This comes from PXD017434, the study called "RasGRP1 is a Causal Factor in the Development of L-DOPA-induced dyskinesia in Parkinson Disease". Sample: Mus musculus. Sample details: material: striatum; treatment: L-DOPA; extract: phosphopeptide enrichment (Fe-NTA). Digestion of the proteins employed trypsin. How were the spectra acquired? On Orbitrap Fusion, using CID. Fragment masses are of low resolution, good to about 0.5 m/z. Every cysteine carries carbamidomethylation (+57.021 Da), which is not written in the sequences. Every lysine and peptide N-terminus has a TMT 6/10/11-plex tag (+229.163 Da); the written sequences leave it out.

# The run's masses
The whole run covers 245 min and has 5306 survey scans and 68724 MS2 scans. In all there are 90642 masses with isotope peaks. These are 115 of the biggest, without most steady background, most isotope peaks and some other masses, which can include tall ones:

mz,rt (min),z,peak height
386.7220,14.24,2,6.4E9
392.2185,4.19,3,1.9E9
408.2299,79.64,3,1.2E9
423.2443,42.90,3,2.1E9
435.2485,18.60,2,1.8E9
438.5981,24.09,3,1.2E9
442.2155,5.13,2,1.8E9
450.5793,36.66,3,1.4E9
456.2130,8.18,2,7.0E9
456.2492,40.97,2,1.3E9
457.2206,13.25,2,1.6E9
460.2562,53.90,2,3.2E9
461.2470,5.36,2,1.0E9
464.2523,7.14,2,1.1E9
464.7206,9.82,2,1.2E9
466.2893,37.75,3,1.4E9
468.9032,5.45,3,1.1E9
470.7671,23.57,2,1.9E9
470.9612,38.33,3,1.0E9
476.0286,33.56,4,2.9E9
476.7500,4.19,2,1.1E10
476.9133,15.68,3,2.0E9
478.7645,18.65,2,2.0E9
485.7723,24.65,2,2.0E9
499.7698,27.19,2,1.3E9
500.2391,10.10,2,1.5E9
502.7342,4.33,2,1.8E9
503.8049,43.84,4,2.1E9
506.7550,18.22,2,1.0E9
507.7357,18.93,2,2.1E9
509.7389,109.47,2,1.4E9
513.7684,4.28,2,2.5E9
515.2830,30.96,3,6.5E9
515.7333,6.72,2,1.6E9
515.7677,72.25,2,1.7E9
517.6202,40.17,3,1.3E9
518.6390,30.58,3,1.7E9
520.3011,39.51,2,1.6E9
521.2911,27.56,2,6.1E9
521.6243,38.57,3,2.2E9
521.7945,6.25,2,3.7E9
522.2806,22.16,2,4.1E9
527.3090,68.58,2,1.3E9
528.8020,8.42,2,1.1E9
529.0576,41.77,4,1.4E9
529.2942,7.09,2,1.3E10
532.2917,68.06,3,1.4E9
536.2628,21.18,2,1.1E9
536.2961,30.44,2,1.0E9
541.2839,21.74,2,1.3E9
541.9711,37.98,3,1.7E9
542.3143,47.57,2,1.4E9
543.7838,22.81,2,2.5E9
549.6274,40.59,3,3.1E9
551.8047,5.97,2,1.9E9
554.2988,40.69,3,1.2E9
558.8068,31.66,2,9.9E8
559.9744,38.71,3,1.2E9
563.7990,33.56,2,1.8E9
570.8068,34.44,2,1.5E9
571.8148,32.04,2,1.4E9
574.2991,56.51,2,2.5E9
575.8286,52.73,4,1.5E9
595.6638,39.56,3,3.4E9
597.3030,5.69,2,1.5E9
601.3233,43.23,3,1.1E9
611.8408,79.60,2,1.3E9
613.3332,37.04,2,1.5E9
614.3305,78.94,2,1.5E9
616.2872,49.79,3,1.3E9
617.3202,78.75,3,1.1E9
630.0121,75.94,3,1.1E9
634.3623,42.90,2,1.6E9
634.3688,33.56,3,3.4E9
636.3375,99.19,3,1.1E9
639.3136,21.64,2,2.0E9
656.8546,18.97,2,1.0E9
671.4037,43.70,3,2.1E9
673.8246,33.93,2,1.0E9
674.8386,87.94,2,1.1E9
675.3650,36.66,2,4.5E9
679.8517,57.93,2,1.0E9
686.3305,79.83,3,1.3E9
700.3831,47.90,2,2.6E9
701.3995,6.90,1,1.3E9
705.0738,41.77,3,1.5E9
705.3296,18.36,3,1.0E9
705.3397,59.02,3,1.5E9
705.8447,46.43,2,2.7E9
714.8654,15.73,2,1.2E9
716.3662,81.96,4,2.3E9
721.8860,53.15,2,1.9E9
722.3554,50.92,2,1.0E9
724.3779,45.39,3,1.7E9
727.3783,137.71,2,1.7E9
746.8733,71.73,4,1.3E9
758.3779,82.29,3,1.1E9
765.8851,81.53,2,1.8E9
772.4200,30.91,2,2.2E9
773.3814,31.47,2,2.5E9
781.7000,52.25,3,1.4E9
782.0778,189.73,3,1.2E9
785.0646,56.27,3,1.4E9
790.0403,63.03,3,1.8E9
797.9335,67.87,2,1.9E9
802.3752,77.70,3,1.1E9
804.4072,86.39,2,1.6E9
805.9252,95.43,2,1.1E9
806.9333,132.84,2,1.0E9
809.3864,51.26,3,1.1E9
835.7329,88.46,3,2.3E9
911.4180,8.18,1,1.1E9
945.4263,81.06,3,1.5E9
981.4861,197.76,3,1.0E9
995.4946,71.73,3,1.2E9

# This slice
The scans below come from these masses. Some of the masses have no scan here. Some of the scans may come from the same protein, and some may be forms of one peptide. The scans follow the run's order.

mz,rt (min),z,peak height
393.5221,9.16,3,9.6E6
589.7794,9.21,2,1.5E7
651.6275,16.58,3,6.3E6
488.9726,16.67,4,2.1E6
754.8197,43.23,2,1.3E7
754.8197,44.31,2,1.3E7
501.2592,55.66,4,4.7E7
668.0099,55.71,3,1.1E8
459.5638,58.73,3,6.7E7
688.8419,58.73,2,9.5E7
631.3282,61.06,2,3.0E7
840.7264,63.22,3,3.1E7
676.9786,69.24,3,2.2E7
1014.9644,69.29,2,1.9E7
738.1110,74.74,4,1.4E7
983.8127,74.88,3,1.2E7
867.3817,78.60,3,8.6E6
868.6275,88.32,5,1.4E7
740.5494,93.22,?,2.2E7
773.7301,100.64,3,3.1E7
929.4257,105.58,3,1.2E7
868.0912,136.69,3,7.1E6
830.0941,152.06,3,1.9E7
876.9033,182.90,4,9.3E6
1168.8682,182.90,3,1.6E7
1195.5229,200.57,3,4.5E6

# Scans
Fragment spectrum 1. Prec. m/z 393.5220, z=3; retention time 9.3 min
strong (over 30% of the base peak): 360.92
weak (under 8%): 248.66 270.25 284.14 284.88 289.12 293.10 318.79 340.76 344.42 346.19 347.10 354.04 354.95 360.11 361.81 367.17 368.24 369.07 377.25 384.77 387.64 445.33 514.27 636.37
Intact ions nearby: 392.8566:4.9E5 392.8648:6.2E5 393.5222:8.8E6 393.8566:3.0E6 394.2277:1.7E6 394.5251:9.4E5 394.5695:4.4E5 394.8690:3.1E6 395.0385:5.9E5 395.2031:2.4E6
Match: HEAS[Phospho]VGGGR (99%)
Source protein: Myeloid leukemia factor 2 (Mlf2, Q99KX1)
Assignments: {"346.19": "y4", "445.33": "y5 +V", "367.17": "b1 +H", "248.66": "b2++ +E", "284.14": "b3++ +A", "514.27": "y6-H3PO4", "636.37": "b4-H3PO4", "318.79": "b4-H3PO4++", "368.24": "b5-H3PO4++", "360.92": "precursor-H3PO4+++", "387.64": "precursor-H2O+++"}

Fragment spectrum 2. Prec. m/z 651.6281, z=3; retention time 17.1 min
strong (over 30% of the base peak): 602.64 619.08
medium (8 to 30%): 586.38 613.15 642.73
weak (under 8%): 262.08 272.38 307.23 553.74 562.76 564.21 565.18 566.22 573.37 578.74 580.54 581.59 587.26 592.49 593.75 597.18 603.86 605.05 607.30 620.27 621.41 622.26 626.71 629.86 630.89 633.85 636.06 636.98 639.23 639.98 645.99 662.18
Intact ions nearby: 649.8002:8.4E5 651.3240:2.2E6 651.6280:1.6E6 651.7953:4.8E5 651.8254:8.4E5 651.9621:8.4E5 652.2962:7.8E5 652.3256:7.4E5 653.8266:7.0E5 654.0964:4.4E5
Match: S[Phospho]VS[Phospho]PHRGDDQGRPR (90%)
Source protein: Regulating synaptic membrane exocytosis protein 1 (Rims1, Q99NE5)
Assignments: {"613.15": "b8++ or y5", "619.08": "precursor-H3PO4+++"}

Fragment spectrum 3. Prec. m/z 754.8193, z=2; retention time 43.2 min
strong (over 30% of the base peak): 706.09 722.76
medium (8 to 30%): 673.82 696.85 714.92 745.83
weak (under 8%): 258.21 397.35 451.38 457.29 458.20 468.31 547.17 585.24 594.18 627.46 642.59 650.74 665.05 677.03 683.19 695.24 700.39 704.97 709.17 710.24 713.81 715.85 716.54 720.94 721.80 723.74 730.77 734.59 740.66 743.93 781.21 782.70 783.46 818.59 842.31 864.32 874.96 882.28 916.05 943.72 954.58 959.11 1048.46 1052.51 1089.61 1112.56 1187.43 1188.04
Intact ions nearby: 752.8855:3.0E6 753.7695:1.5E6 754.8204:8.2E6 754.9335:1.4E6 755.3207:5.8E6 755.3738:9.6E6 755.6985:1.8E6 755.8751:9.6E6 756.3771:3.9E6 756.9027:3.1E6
Match: S[Phospho]TETGMAAEM[Oxidation]R (90%)
Source protein: Regulating synaptic membrane exocytosis protein 1 (Rims1, Q99NE5)
Assignments: {"882.28": "y8", "1112.56": "y10 +TE", "397.35": "b1 +S[Phospho]", "710.24": "b4-H2O", "1089.61": "b9-H3PO4", "700.39": "a4", "706.09": "precursor-H3PO4++", "745.83": "precursor-H2O++"}

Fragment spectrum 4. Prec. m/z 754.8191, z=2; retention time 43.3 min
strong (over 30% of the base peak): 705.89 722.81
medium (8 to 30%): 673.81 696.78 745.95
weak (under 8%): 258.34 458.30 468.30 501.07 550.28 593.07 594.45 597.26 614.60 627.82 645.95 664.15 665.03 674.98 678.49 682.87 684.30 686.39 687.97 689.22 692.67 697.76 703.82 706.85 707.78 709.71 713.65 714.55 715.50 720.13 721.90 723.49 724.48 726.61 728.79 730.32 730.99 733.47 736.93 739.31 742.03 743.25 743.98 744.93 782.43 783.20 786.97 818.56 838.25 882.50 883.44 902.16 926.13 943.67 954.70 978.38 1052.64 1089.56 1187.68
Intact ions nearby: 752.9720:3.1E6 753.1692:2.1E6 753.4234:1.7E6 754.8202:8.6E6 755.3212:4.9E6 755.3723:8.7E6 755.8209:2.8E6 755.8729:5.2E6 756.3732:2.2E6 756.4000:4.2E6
Match: S[Phospho]TETGMAAEM[Oxidation]R (55%) / ST[Phospho]ETGMAAEM[Oxidation]R (25%) / STET[Phospho]GMAAEM[Oxidation]R (15%)
Source protein: Regulating synaptic membrane exocytosis protein 1 (Rims1, Q99NE5)
Assignments for the leading candidate: {"882.50": "y8", "1187.68": "b9", "1089.56": "b9-H3PO4", "705.89": "precursor-H3PO4++", "745.95": "precursor-H2O++", "883.44": "y8 iso1"}

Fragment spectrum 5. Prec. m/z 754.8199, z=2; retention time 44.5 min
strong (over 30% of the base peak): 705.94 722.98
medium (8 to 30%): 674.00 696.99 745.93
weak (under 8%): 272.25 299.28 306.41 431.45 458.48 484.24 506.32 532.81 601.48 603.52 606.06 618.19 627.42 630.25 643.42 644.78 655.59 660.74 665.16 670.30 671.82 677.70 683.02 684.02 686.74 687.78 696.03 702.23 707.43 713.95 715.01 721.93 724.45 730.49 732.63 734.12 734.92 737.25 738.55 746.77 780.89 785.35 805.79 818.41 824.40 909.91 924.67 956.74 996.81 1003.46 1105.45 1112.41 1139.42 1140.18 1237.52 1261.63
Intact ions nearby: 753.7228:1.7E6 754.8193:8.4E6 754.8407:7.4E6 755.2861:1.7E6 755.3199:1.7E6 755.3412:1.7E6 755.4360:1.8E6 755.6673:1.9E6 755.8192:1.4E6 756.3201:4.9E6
Match: S[Phospho]TETGM[Oxidation]AAEMR (90%) / ST[Phospho]ETGM[Oxidation]AAEMR (5%)
Source protein: Regulating synaptic membrane exocytosis protein 1 (Rims1, Q99NE5)
Assignments for the leading candidate: {"707.43": "y6-NH3", "630.25": "b4-H3PO4", "705.94": "precursor-H3PO4++", "745.93": "precursor-H2O++"}

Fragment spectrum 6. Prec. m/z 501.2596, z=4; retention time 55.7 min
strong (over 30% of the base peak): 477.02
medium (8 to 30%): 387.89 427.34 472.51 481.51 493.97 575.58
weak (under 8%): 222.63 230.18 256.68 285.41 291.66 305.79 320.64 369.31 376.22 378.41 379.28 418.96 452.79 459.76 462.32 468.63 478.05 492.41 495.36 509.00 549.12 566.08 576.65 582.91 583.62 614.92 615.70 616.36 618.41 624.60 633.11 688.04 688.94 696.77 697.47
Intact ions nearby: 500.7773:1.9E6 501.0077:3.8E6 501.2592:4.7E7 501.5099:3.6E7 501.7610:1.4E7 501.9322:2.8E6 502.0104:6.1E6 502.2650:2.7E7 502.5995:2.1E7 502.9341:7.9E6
Match: GRS[Phospho]QDYPDRLEK (99%)
Source protein: Regulating synaptic membrane exocytosis protein 1 (Rims1, Q99NE5)
Assignments: {"387.89": "y4++", "493.97": "y6++ +PD", "575.58": "y7++ +Y", "633.11": "y8++ +D", "696.77": "y9++ +Q", "305.79": "b3++ +GRS[Phospho]", "427.34": "b5++ +QD", "614.92": "b8++ +YPD", "256.68": "b3-H3PO4++", "320.64": "b4-H3PO4++", "566.08": "b8-H3PO4++", "477.02": "precursor-H3PO4++++"}

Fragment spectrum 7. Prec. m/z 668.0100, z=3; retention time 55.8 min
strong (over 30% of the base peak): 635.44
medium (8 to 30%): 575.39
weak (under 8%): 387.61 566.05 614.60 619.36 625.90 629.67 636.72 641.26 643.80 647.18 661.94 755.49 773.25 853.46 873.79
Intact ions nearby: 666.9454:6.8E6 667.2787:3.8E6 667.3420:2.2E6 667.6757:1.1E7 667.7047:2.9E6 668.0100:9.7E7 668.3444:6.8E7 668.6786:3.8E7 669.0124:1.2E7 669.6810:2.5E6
Match: GRS[Phospho]QDYPDRLEK (90%)
Source protein: Regulating synaptic membrane exocytosis protein 1 (Rims1, Q99NE5)
Assignments: {"575.39": "y7++", "853.46": "b5", "755.49": "b5-H3PO4", "566.05": "b8-H3PO4++", "643.80": "b9-H3PO4++", "635.44": "precursor-H3PO4+++"}

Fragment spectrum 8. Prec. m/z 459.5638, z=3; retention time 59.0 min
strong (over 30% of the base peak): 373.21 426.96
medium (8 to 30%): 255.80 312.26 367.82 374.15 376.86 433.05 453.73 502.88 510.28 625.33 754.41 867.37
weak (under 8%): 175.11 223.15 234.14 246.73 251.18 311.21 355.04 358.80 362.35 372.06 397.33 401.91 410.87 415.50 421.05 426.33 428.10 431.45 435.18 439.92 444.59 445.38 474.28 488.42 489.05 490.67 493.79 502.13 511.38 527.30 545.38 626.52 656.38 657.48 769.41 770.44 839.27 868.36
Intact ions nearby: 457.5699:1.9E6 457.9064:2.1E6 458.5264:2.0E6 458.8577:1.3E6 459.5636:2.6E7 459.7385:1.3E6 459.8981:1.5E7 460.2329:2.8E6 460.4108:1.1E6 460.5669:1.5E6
Match: S[Phospho]LDEIHPTR (99%)
Source protein: Regulating synaptic membrane exocytosis protein 1 (Rims1, Q99NE5)
Assignments: {"373.21": "y3 +PTR", "255.80": "y4++ +H", "312.26": "y5++ +I", "376.86": "y6++ +E", "490.67": "y8++ +LD", "625.33": "b3 +S[Phospho]LD", "754.41": "b4 +E", "502.88": "b6++ +IH", "367.82": "y6-H2O++", "527.30": "b3-H3PO4", "656.38": "b4-H3PO4", "769.41": "b5-H3PO4", "510.28": "b2 or y4", "867.37": "b5 or y7", "426.96": "precursor-H3PO4+++", "374.15": "y3 iso1", "626.52": "b3 iso1", "657.48": "b4-H3PO4 iso1", "770.44": "b5-H3PO4 iso1"}

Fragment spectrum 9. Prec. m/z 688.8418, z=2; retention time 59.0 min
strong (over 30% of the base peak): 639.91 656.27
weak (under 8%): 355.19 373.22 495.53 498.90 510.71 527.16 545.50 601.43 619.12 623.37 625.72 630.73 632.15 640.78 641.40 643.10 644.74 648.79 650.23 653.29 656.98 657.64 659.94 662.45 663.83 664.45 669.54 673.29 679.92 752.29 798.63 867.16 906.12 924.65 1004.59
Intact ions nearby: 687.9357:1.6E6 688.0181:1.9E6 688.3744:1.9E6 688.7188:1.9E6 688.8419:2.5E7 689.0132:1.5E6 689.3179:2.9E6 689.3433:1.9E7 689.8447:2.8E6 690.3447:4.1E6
Match: S[Phospho]LDEIHPTR (99%)
Source protein: Regulating synaptic membrane exocytosis protein 1 (Rims1, Q99NE5)
Assignments: {"623.37": "y5", "752.29": "y6 +E", "656.27": "b4-H3PO4", "639.91": "precursor-H3PO4++"}

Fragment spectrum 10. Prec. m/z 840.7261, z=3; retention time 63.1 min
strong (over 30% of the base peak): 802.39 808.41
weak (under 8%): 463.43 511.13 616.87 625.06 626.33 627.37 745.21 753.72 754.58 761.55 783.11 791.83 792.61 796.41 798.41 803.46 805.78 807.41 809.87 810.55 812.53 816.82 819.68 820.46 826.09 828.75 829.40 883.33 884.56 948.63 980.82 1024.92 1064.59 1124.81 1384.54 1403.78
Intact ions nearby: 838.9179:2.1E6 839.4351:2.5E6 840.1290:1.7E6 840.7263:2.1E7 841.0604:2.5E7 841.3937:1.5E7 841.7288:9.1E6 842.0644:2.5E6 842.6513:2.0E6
Match: QTTGSGS[Phospho]SQELDHEQYSK (40%) / QTTGSGSS[Phospho]QELDHEQYSK (30%) / QTTGS[Phospho]GSSQELDHEQYSK (20%) / QT[Phospho]TGSGSSQELDHEQYSK (5%)
Source protein: Regulating synaptic membrane exocytosis protein 1 (Rims1, Q99NE5)
Assignments for the leading candidate: {"463.43": "y2 +SK", "626.33": "y3 +Y", "754.58": "y4 +Q", "511.13": "y6++ +HE", "808.41": "precursor-H3PO4+++", "627.37": "y3 iso1"}

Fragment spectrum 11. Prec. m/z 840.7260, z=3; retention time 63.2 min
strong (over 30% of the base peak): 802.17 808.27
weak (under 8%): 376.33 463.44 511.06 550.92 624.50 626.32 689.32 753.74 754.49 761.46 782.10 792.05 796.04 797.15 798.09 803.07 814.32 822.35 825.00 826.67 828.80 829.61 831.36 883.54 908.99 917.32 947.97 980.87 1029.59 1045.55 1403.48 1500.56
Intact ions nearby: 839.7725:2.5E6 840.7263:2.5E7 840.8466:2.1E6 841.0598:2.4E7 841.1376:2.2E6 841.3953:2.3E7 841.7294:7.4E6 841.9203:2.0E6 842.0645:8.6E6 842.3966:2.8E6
Match: QTTGSGS[Phospho]SQELDHEQYSK (70%) / QTTGSGSS[Phospho]QELDHEQYSK (25%)
Source protein: Regulating synaptic membrane exocytosis protein 1 (Rims1, Q99NE5)
Assignments for the leading candidate: {"463.44": "y2 +SK", "626.32": "y3 +Y", "754.49": "y4 +Q", "883.54": "y5 +E", "511.06": "y6++ +H", "1045.55": "b9-H3PO4", "808.27": "precursor-H3PO4+++"}

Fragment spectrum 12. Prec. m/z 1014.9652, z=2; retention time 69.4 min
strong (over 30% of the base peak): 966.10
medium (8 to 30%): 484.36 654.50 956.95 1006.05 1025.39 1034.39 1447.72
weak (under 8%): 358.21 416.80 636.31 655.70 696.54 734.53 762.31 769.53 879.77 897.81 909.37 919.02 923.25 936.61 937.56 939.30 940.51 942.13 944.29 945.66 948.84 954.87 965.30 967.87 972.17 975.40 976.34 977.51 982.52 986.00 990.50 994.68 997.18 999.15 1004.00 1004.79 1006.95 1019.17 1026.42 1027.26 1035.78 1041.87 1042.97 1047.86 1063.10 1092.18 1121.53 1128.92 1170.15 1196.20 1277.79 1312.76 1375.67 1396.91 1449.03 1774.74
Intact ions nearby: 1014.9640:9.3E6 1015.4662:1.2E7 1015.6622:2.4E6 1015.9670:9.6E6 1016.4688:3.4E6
Match: QGS[Phospho]PTQSPPADTSFGSR (90%)
Source protein: Regulating synaptic membrane exocytosis protein 1 (Rims1, Q99NE5)
Assignments: {"654.50": "y6", "769.53": "y7 +D", "937.56": "y9 +PA", "1034.39": "y10 +P", "1121.53": "y11 +S", "1447.72": "y14 +PTQ", "1375.67": "b11", "484.36": "b3-H3PO4", "994.68": "b8-H3PO4", "1277.79": "b11-H3PO4", "966.10": "precursor-H3PO4++", "1006.05": "precursor-H2O++", "655.70": "y6 iso1"}

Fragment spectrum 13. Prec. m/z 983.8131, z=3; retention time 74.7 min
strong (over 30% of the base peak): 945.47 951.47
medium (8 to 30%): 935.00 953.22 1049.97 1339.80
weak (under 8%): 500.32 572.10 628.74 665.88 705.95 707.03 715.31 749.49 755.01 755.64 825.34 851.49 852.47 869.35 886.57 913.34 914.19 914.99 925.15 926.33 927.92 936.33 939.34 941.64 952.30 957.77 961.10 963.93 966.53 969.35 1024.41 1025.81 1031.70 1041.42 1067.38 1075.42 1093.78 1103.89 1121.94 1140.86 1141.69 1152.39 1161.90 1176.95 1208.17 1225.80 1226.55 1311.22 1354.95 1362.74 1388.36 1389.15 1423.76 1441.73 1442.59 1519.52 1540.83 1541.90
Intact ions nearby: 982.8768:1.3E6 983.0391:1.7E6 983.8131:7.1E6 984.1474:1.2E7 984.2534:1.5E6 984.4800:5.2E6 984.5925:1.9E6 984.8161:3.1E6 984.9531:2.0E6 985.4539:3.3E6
Match: SRSQT[Phospho]PLSTAAVSSQDTASHGAPLDR (35%) / SRS[Phospho]QTPLSTAAVSSQDTASHGAPLDR (30%) / S[Phospho]RSQTPLSTAAVSSQDTASHGAPLDR (10%) / SRSQTPLS[Phospho]TAAVSSQDTASHGAPLDR (5%) / none of these (20%)
Source protein: Regulating synaptic membrane exocytosis protein 1 (Rims1, Q99NE5)
Assignments for the leading candidate: {"500.32": "y4", "1441.73": "y14", "1540.83": "y15 +V", "869.35": "b5", "966.53": "b6 +P", "1049.97": "b18++", "1388.36": "b25++", "851.49": "b5-H2O", "749.49": "b13-H3PO4++", "951.47": "precursor-H3PO4+++", "1442.59": "y14 iso1"}

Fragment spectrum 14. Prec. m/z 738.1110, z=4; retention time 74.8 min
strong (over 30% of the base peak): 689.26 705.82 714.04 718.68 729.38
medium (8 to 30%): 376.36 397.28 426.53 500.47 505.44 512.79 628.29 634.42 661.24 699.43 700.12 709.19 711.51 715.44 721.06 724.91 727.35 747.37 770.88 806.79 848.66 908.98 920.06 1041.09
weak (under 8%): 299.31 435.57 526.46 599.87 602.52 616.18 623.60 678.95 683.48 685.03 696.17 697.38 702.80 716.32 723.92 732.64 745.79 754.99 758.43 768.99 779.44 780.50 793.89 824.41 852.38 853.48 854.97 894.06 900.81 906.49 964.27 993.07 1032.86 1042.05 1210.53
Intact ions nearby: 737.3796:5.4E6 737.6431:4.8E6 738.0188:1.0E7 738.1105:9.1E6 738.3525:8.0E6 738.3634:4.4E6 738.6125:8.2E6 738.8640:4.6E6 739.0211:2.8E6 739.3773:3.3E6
Match: SRSQT[Phospho]PLSTAAVSSQDTASHGAPLDR (50%) / SRS[Phospho]QTPLSTAAVSSQDTASHGAPLDR (10%) / SRSQTPLS[Phospho]TAAVSSQDTASHGAPLDR (10%) / SRSQTPLST[Phospho]AAVSSQDTASHGAPLDR (10%) / none of these (20%)
Source protein: Regulating synaptic membrane exocytosis protein 1 (Rims1, Q99NE5), if the peptide is right
Assignments for the leading candidate: {"500.47": "y4", "628.29": "y6 +GA", "512.79": "y10++", "770.88": "y15++", "806.79": "y16++ +A", "747.37": "y7-H2O", "634.42": "b9++ or y12++", "705.82": "b12-H3PO4++ or b11++", "714.04": "precursor-H3PO4++++"}

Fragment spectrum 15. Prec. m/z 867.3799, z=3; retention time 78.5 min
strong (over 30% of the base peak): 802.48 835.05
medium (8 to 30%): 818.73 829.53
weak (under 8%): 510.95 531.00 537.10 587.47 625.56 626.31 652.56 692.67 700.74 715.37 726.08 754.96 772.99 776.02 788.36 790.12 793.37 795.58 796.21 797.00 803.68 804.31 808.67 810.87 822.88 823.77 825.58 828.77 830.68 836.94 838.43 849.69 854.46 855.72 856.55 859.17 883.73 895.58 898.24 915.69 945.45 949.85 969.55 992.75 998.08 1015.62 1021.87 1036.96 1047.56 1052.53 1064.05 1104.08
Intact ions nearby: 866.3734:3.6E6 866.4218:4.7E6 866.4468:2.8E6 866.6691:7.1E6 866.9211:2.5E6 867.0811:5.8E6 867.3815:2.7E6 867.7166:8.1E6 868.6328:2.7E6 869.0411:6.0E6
Match: QTTGS[Phospho]GSSQELDHEQYS[Phospho]K (10%) / QTTGS[Phospho]GSS[Phospho]QELDHEQYSK (10%) / QT[Phospho]TGSGSSQELDHEQYS[Phospho]K (5%) / QTTGSGS[Phospho]S[Phospho]QELDHEQYSK (5%) / none of these (70%)
Source protein: Regulating synaptic membrane exocytosis protein 1 (Rims1, Q99NE5), if the peptide is right
Assignments for the leading candidate: {"836.94": "y11++", "835.05": "precursor-H3PO4+++"}

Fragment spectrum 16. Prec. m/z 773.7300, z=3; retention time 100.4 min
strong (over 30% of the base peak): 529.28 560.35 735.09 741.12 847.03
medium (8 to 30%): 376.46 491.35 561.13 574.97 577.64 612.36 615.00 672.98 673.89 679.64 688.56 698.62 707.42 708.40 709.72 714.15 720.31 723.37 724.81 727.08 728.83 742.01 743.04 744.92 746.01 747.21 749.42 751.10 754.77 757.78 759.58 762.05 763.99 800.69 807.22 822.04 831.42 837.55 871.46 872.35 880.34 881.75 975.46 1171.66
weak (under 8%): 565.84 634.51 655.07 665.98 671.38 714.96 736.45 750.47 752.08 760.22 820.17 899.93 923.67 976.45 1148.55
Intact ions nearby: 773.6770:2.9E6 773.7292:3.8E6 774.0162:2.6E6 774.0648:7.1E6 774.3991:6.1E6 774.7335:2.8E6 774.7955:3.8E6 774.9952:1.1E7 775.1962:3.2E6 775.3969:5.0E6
Match: ETS[Phospho]PISSHPVTWQPSK (90%) / ET[Phospho]SPISSHPVTWQPSK (5%)
Source protein: Regulating synaptic membrane exocytosis protein 1 (Rims1, Q99NE5)
Assignments for the leading candidate: {"376.46": "y1 +K", "560.35": "y3 +PS", "688.56": "y4 +Q", "975.46": "y6 +TW", "1171.66": "y8 +PV", "655.07": "y9++ +H", "698.62": "y10++ +S", "847.03": "y13++ +PIS", "837.55": "b5", "1148.55": "b8 +SSH", "574.97": "b8++", "672.98": "b10++ +PV", "723.37": "b11++ +T", "671.38": "y4-NH3", "881.75": "y14-H3PO4++", "529.28": "b3-H3PO4", "565.84": "b8-H2O++", "831.42": "b13-H3PO4++", "923.67": "b15-H3PO4++", "880.34": "b13++ or b14-H3PO4++", "741.12": "precursor-H3PO4+++", "976.45": "y6 iso1"}

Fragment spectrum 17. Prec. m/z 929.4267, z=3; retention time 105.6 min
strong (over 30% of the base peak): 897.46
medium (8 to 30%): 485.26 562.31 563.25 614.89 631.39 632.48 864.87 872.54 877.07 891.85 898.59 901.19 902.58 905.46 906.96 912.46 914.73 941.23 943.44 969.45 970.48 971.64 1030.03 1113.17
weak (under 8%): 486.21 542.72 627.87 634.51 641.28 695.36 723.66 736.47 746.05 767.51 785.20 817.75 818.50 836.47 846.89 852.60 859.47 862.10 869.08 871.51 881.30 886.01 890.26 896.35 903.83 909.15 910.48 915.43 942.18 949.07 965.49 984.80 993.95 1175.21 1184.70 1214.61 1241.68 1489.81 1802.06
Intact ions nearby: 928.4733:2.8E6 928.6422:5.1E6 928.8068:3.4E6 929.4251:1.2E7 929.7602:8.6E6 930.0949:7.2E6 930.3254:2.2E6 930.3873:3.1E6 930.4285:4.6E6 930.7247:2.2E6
Match: GCDS[Phospho]PDPDTSYVLTPHTEEK (80%) / none of these (20%)
Source protein: Isoform 3 of Myocyte-specific enhancer factor 2A (Mef2a, Q60929-3), if the peptide is right
Assignments: {"634.51": "y3 +EEK", "872.54": "y5 +HT", "969.45": "y6 +P", "485.26": "y6++", "723.66": "y10++", "817.75": "y12++ +TS", "1113.17": "y17++", "562.31": "b3 +GCD", "941.23": "b6 +S[Phospho]PD", "914.73": "y14-H2O++", "1241.68": "y19-H2O++", "631.39": "b4-H3PO4", "949.07": "b15-H2O++", "942.18": "b6 iso1"}

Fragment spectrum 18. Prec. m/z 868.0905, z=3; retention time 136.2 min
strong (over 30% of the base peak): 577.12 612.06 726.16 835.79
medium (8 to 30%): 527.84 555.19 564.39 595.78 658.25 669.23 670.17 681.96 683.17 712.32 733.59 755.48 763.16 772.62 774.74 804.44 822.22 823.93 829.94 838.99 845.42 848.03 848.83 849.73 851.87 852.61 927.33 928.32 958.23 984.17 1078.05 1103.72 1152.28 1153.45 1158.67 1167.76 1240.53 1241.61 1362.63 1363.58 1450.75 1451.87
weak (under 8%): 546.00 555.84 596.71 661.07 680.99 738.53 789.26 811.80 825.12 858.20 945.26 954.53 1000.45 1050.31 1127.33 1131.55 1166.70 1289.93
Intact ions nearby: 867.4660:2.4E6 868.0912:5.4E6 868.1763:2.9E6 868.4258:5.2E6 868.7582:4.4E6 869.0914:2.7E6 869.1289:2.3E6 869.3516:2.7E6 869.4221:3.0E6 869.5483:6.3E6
Match: LQTHDESSLPLPQPS[Phospho]PFM[Oxidation]PR (90%)
Source protein: Regulating synaptic membrane exocytosis protein 1 (Rims1, Q99NE5)
Assignments: {"927.33": "y7", "1152.28": "y9 +PQ", "577.12": "y9++", "1362.63": "y11 +PL", "681.96": "y11++", "738.53": "y12++ +L", "1127.33": "b8", "564.39": "b8++", "1240.53": "b9 +L", "669.23": "b10++ +P", "1450.75": "b11 +L", "726.16": "b11++", "774.74": "b12++ +P", "555.19": "b3-NH3 or b8-H2O++", "835.79": "precursor-H3PO4+++", "928.32": "y7 iso1", "1241.61": "b9 iso1", "1363.58": "y11 iso1", "1451.87": "b11 iso1"}

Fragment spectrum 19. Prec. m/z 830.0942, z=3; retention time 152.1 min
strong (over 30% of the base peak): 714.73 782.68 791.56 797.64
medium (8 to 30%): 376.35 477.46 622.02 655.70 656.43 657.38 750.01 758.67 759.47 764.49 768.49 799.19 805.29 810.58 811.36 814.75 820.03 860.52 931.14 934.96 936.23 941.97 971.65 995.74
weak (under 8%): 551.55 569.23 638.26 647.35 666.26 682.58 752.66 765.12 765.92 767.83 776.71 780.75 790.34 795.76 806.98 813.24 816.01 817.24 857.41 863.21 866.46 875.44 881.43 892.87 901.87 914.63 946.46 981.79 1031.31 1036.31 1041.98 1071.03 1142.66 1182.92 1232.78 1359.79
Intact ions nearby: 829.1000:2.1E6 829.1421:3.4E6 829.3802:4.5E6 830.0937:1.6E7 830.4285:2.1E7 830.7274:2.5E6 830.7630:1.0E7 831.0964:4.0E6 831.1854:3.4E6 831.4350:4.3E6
Match: MERPSISVIS[Phospho]PTS[Phospho]PGALK (85%) / none of these (15%)
Source protein: Regulating synaptic membrane exocytosis protein 1 (Rims1, Q99NE5)
Assignments: {"376.35": "y1 +K", "714.73": "y5", "881.43": "y6 +S[Phospho]", "1359.79": "y10", "622.02": "b9++", "936.23": "b14++", "981.79": "y8-H3PO4", "764.49": "y12-H2O++", "656.43": "b10-H3PO4++", "797.64": "precursor-H3PO4+++"}

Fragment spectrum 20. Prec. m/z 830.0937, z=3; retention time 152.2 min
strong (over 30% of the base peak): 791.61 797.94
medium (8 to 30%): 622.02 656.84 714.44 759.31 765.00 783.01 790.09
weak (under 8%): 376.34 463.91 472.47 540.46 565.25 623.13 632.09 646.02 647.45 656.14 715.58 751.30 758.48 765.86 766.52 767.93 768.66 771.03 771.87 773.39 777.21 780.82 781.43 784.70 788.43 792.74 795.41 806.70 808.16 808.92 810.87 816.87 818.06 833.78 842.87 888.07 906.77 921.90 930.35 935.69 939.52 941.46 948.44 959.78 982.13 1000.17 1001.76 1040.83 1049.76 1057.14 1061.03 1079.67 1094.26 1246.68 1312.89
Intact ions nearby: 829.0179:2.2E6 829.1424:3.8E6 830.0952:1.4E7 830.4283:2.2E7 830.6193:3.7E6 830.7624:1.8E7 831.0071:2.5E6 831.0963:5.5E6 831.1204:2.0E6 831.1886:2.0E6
Same precursor as scan 19 and at about the same time. Recurring here: that scan's b9++, y1 and y5.
Match: MERPSISVIS[Phospho]PTS[Phospho]PGALK (75%) / MERPSISVIS[Phospho]PT[Phospho]SPGALK (25%)
Source protein: Regulating synaptic membrane exocytosis protein 1 (Rims1, Q99NE5)
Assignments for the leading candidate: {"376.34": "y1 +K", "714.44": "y5", "1079.67": "y8 +PTS[Phospho]", "1246.68": "y9 +S[Phospho]", "773.39": "y12++ +SVI", "921.90": "y15++ +PSI", "622.02": "b9++", "1057.14": "b17++", "656.84": "b10-H3PO4++", "715.58": "y5 iso1"}

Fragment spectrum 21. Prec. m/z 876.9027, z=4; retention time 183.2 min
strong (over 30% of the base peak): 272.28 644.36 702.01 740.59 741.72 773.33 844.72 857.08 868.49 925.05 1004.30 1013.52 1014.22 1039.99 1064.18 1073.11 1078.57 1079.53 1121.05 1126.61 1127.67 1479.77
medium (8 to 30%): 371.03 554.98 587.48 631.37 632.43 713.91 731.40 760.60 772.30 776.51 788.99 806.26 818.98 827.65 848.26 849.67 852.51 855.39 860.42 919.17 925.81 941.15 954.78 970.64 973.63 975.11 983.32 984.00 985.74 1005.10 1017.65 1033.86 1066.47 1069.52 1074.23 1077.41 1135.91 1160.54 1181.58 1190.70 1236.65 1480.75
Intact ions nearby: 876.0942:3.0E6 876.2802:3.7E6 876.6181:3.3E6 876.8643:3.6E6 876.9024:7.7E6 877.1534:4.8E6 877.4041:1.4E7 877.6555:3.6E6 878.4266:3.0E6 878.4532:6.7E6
Match: SGAWFFGSGPQQPS[Phospho]QDGTLSDTATGAGSEVPR (55%) / SGAWFFGSGPQQPSQDGT[Phospho]LSDTATGAGSEVPR (15%) / SGAWFFGSGPQQPSQDGTLS[Phospho]DTATGAGSEVPR (10%) / none of these (20%)
Source protein: Regulating synaptic membrane exocytosis protein 1 (Rims1, Q99NE5), if the peptide is right
Assignments for the leading candidate: {"272.28": "y2 +PR", "587.48": "y5 +SEV", "644.36": "y6 +G", "772.30": "y8 +GA", "1160.54": "y12", "1013.52": "y20++", "1077.41": "y21++ +Q", "631.37": "b4", "1069.52": "b8", "1126.61": "b9 +G", "1479.77": "b12 +PQQ", "1073.11": "b18++", "855.39": "y9-H2O", "973.63": "b17-H3PO4++", "1064.18": "b18-H2O++", "852.51": "precursor-H3PO4++++", "1127.67": "b9 iso1", "1480.75": "b12 iso1"}

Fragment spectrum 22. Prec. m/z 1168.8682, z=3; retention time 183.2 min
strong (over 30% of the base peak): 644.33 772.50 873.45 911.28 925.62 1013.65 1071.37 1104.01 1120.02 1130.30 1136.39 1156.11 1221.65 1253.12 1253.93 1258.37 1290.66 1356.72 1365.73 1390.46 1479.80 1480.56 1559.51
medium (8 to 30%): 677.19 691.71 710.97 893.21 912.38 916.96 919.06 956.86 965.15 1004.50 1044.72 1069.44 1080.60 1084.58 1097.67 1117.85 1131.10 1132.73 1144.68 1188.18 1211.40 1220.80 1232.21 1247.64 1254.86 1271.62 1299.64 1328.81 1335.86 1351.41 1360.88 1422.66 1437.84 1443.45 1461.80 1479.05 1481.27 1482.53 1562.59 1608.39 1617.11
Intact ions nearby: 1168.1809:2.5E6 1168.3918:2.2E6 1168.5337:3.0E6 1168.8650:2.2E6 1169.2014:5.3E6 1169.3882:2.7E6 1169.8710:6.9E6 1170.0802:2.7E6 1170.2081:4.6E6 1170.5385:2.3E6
Match: SGAWFFGSGPQQPSQDGT[Phospho]LSDTATGAGSEVPR (35%) / SGAWFFGSGPQQPS[Phospho]QDGTLSDTATGAGSEVPR (30%) / SGAWFFGSGPQQPSQDGTLS[Phospho]DTATGAGSEVPR (10%) / SGAWFFGSGPQQPSQDGTLSDT[Phospho]ATGAGSEVPR (5%)
Source protein: Regulating synaptic membrane exocytosis protein 1 (Rims1, Q99NE5)
Assignments for the leading candidate: {"644.33": "y6", "772.50": "y8 +GA", "873.45": "y9 +T", "1247.64": "y13", "1360.88": "y14 +L", "965.15": "y19++", "1013.65": "y20++ +P", "1290.66": "y26++", "1437.84": "y28++ +FF", "925.62": "b6", "1479.80": "b12", "1132.73": "y22-H2O++", "1461.80": "b12-H2O", "1080.60": "b19-H3PO4++", "1221.65": "b21-H2O++", "1232.21": "b22-H3PO4++", "1608.39": "b30-H2O++", "1617.11": "b31-H3PO4++ or b30++", "1136.39": "precursor-H3PO4+++"}

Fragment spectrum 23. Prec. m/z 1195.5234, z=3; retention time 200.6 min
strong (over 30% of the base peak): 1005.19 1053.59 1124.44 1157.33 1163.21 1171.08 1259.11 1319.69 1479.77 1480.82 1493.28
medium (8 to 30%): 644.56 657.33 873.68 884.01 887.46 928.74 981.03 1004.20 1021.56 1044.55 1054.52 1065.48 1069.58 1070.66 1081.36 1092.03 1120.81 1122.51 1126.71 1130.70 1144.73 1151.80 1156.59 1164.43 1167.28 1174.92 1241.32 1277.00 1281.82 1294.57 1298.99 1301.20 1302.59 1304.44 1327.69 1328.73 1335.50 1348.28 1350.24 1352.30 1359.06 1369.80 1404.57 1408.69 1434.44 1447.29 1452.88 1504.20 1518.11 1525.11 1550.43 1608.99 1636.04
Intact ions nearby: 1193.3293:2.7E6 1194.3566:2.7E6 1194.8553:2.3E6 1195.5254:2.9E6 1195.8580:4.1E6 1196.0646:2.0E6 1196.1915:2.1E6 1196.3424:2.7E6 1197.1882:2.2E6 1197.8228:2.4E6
Match: SGAWFFGSGPQQPS[Phospho]QDGTLSDT[Phospho]ATGAGSEVPR (15%) / SGAWFFGSGPQQPS[Phospho]QDGTLS[Phospho]DTATGAGSEVPR (15%) / SGAWFFGSGPQQPS[Phospho]QDGTLSDTATGAGS[Phospho]EVPR (10%) / SGAWFFGSGPQQPS[Phospho]QDGTLSDTAT[Phospho]GAGSEVPR (10%) / none of these (50%)
Source protein: Regulating synaptic membrane exocytosis protein 1 (Rims1, Q99NE5), if the peptide is right
Assignments for the leading candidate: {"1327.69": "y13", "1005.19": "y19++", "1053.59": "y20++ +P", "1404.57": "y27++", "1069.58": "b8", "1126.71": "b9 +G", "1479.77": "b12 +PQQ", "1281.82": "y26-H3PO4++", "1124.44": "b20-H3PO4++", "1163.21": "precursor-H3PO4+++", "1480.82": "b12 iso1"}

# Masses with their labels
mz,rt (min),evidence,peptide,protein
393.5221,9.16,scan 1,HEAS[Phospho]VGGGR,Mlf2
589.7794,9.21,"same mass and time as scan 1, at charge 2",HEAS[Phospho]VGGGR,Mlf2
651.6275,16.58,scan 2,S[Phospho]VS[Phospho]PHRGDDQGRPR,Rims1
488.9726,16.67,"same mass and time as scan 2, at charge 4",S[Phospho]VS[Phospho]PHRGDDQGRPR,Rims1
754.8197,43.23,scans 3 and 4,S[Phospho]TETGMAAEM[Oxidation]R,Rims1
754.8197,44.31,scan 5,S[Phospho]TETGM[Oxidation]AAEMR (site uncertain),Rims1
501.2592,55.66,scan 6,GRS[Phospho]QDYPDRLEK,Rims1
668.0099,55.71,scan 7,GRS[Phospho]QDYPDRLEK,Rims1
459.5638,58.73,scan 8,S[Phospho]LDEIHPTR,Rims1
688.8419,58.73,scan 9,S[Phospho]LDEIHPTR,Rims1
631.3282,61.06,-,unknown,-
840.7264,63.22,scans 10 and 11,QTTGSGS[Phospho]SQELDHEQYSK (site uncertain),Rims1
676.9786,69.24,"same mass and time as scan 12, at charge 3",QGS[Phospho]PTQSPPADTSFGSR,Rims1
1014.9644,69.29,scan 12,QGS[Phospho]PTQSPPADTSFGSR,Rims1
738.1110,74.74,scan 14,SRSQT[Phospho]PLSTAAVSSQDTASHGAPLDR (uncertain),"Rims1, if the peptide is right"
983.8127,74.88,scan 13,SRSQT[Phospho]PLSTAAVSSQDTASHGAPLDR (site uncertain),Rims1
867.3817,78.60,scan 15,QTTGS[Phospho]GSSQELDHEQYS[Phospho]K (only a guess),"Rims1, if the peptide is right"
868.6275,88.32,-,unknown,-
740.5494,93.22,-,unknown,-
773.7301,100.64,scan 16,ETS[Phospho]PISSHPVTWQPSK (site uncertain),Rims1
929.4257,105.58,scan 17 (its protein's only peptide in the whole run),GCDS[Phospho]PDPDTSYVLTPHTEEK (uncertain),"Mef2a, if the peptide is right (rests on one peptide)"
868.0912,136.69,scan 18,LQTHDESSLPLPQPS[Phospho]PFM[Oxidation]PR,Rims1
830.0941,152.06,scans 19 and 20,MERPSISVIS[Phospho]PTS[Phospho]PGALK,Rims1
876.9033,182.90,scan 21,SGAWFFGSGPQQPS[Phospho]QDGTLSDTATGAGSEVPR (uncertain),"Rims1, if the peptide is right"
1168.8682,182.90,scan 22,SGAWFFGSGPQQPSQDGT[Phospho]LSDTATGAGSEVPR (site uncertain),Rims1
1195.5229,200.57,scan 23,SGAWFFGSGPQQPS[Phospho]QDGTLSDT[Phospho]ATGAGSEVPR (only a guess),"Rims1, if the peptide is right"

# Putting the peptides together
- Scans 2, 3, 4, 5, 6, 7, 8, 9, 10, 11, 12, 13, 16, 18, 19, 20 and 22: 11 peptides of Regulating synaptic membrane exocytosis protein 1 (Rims1, Q99NE5). These scans cover residues 198-229, 239-264, 344-355, 411-426, 554-571, 702-721, 788-801, 812-820, 1021-1037, 1075-1092 and 1240-1250 of its 1463 residues. Scans 14, 15, 21 and 23 may belong here too.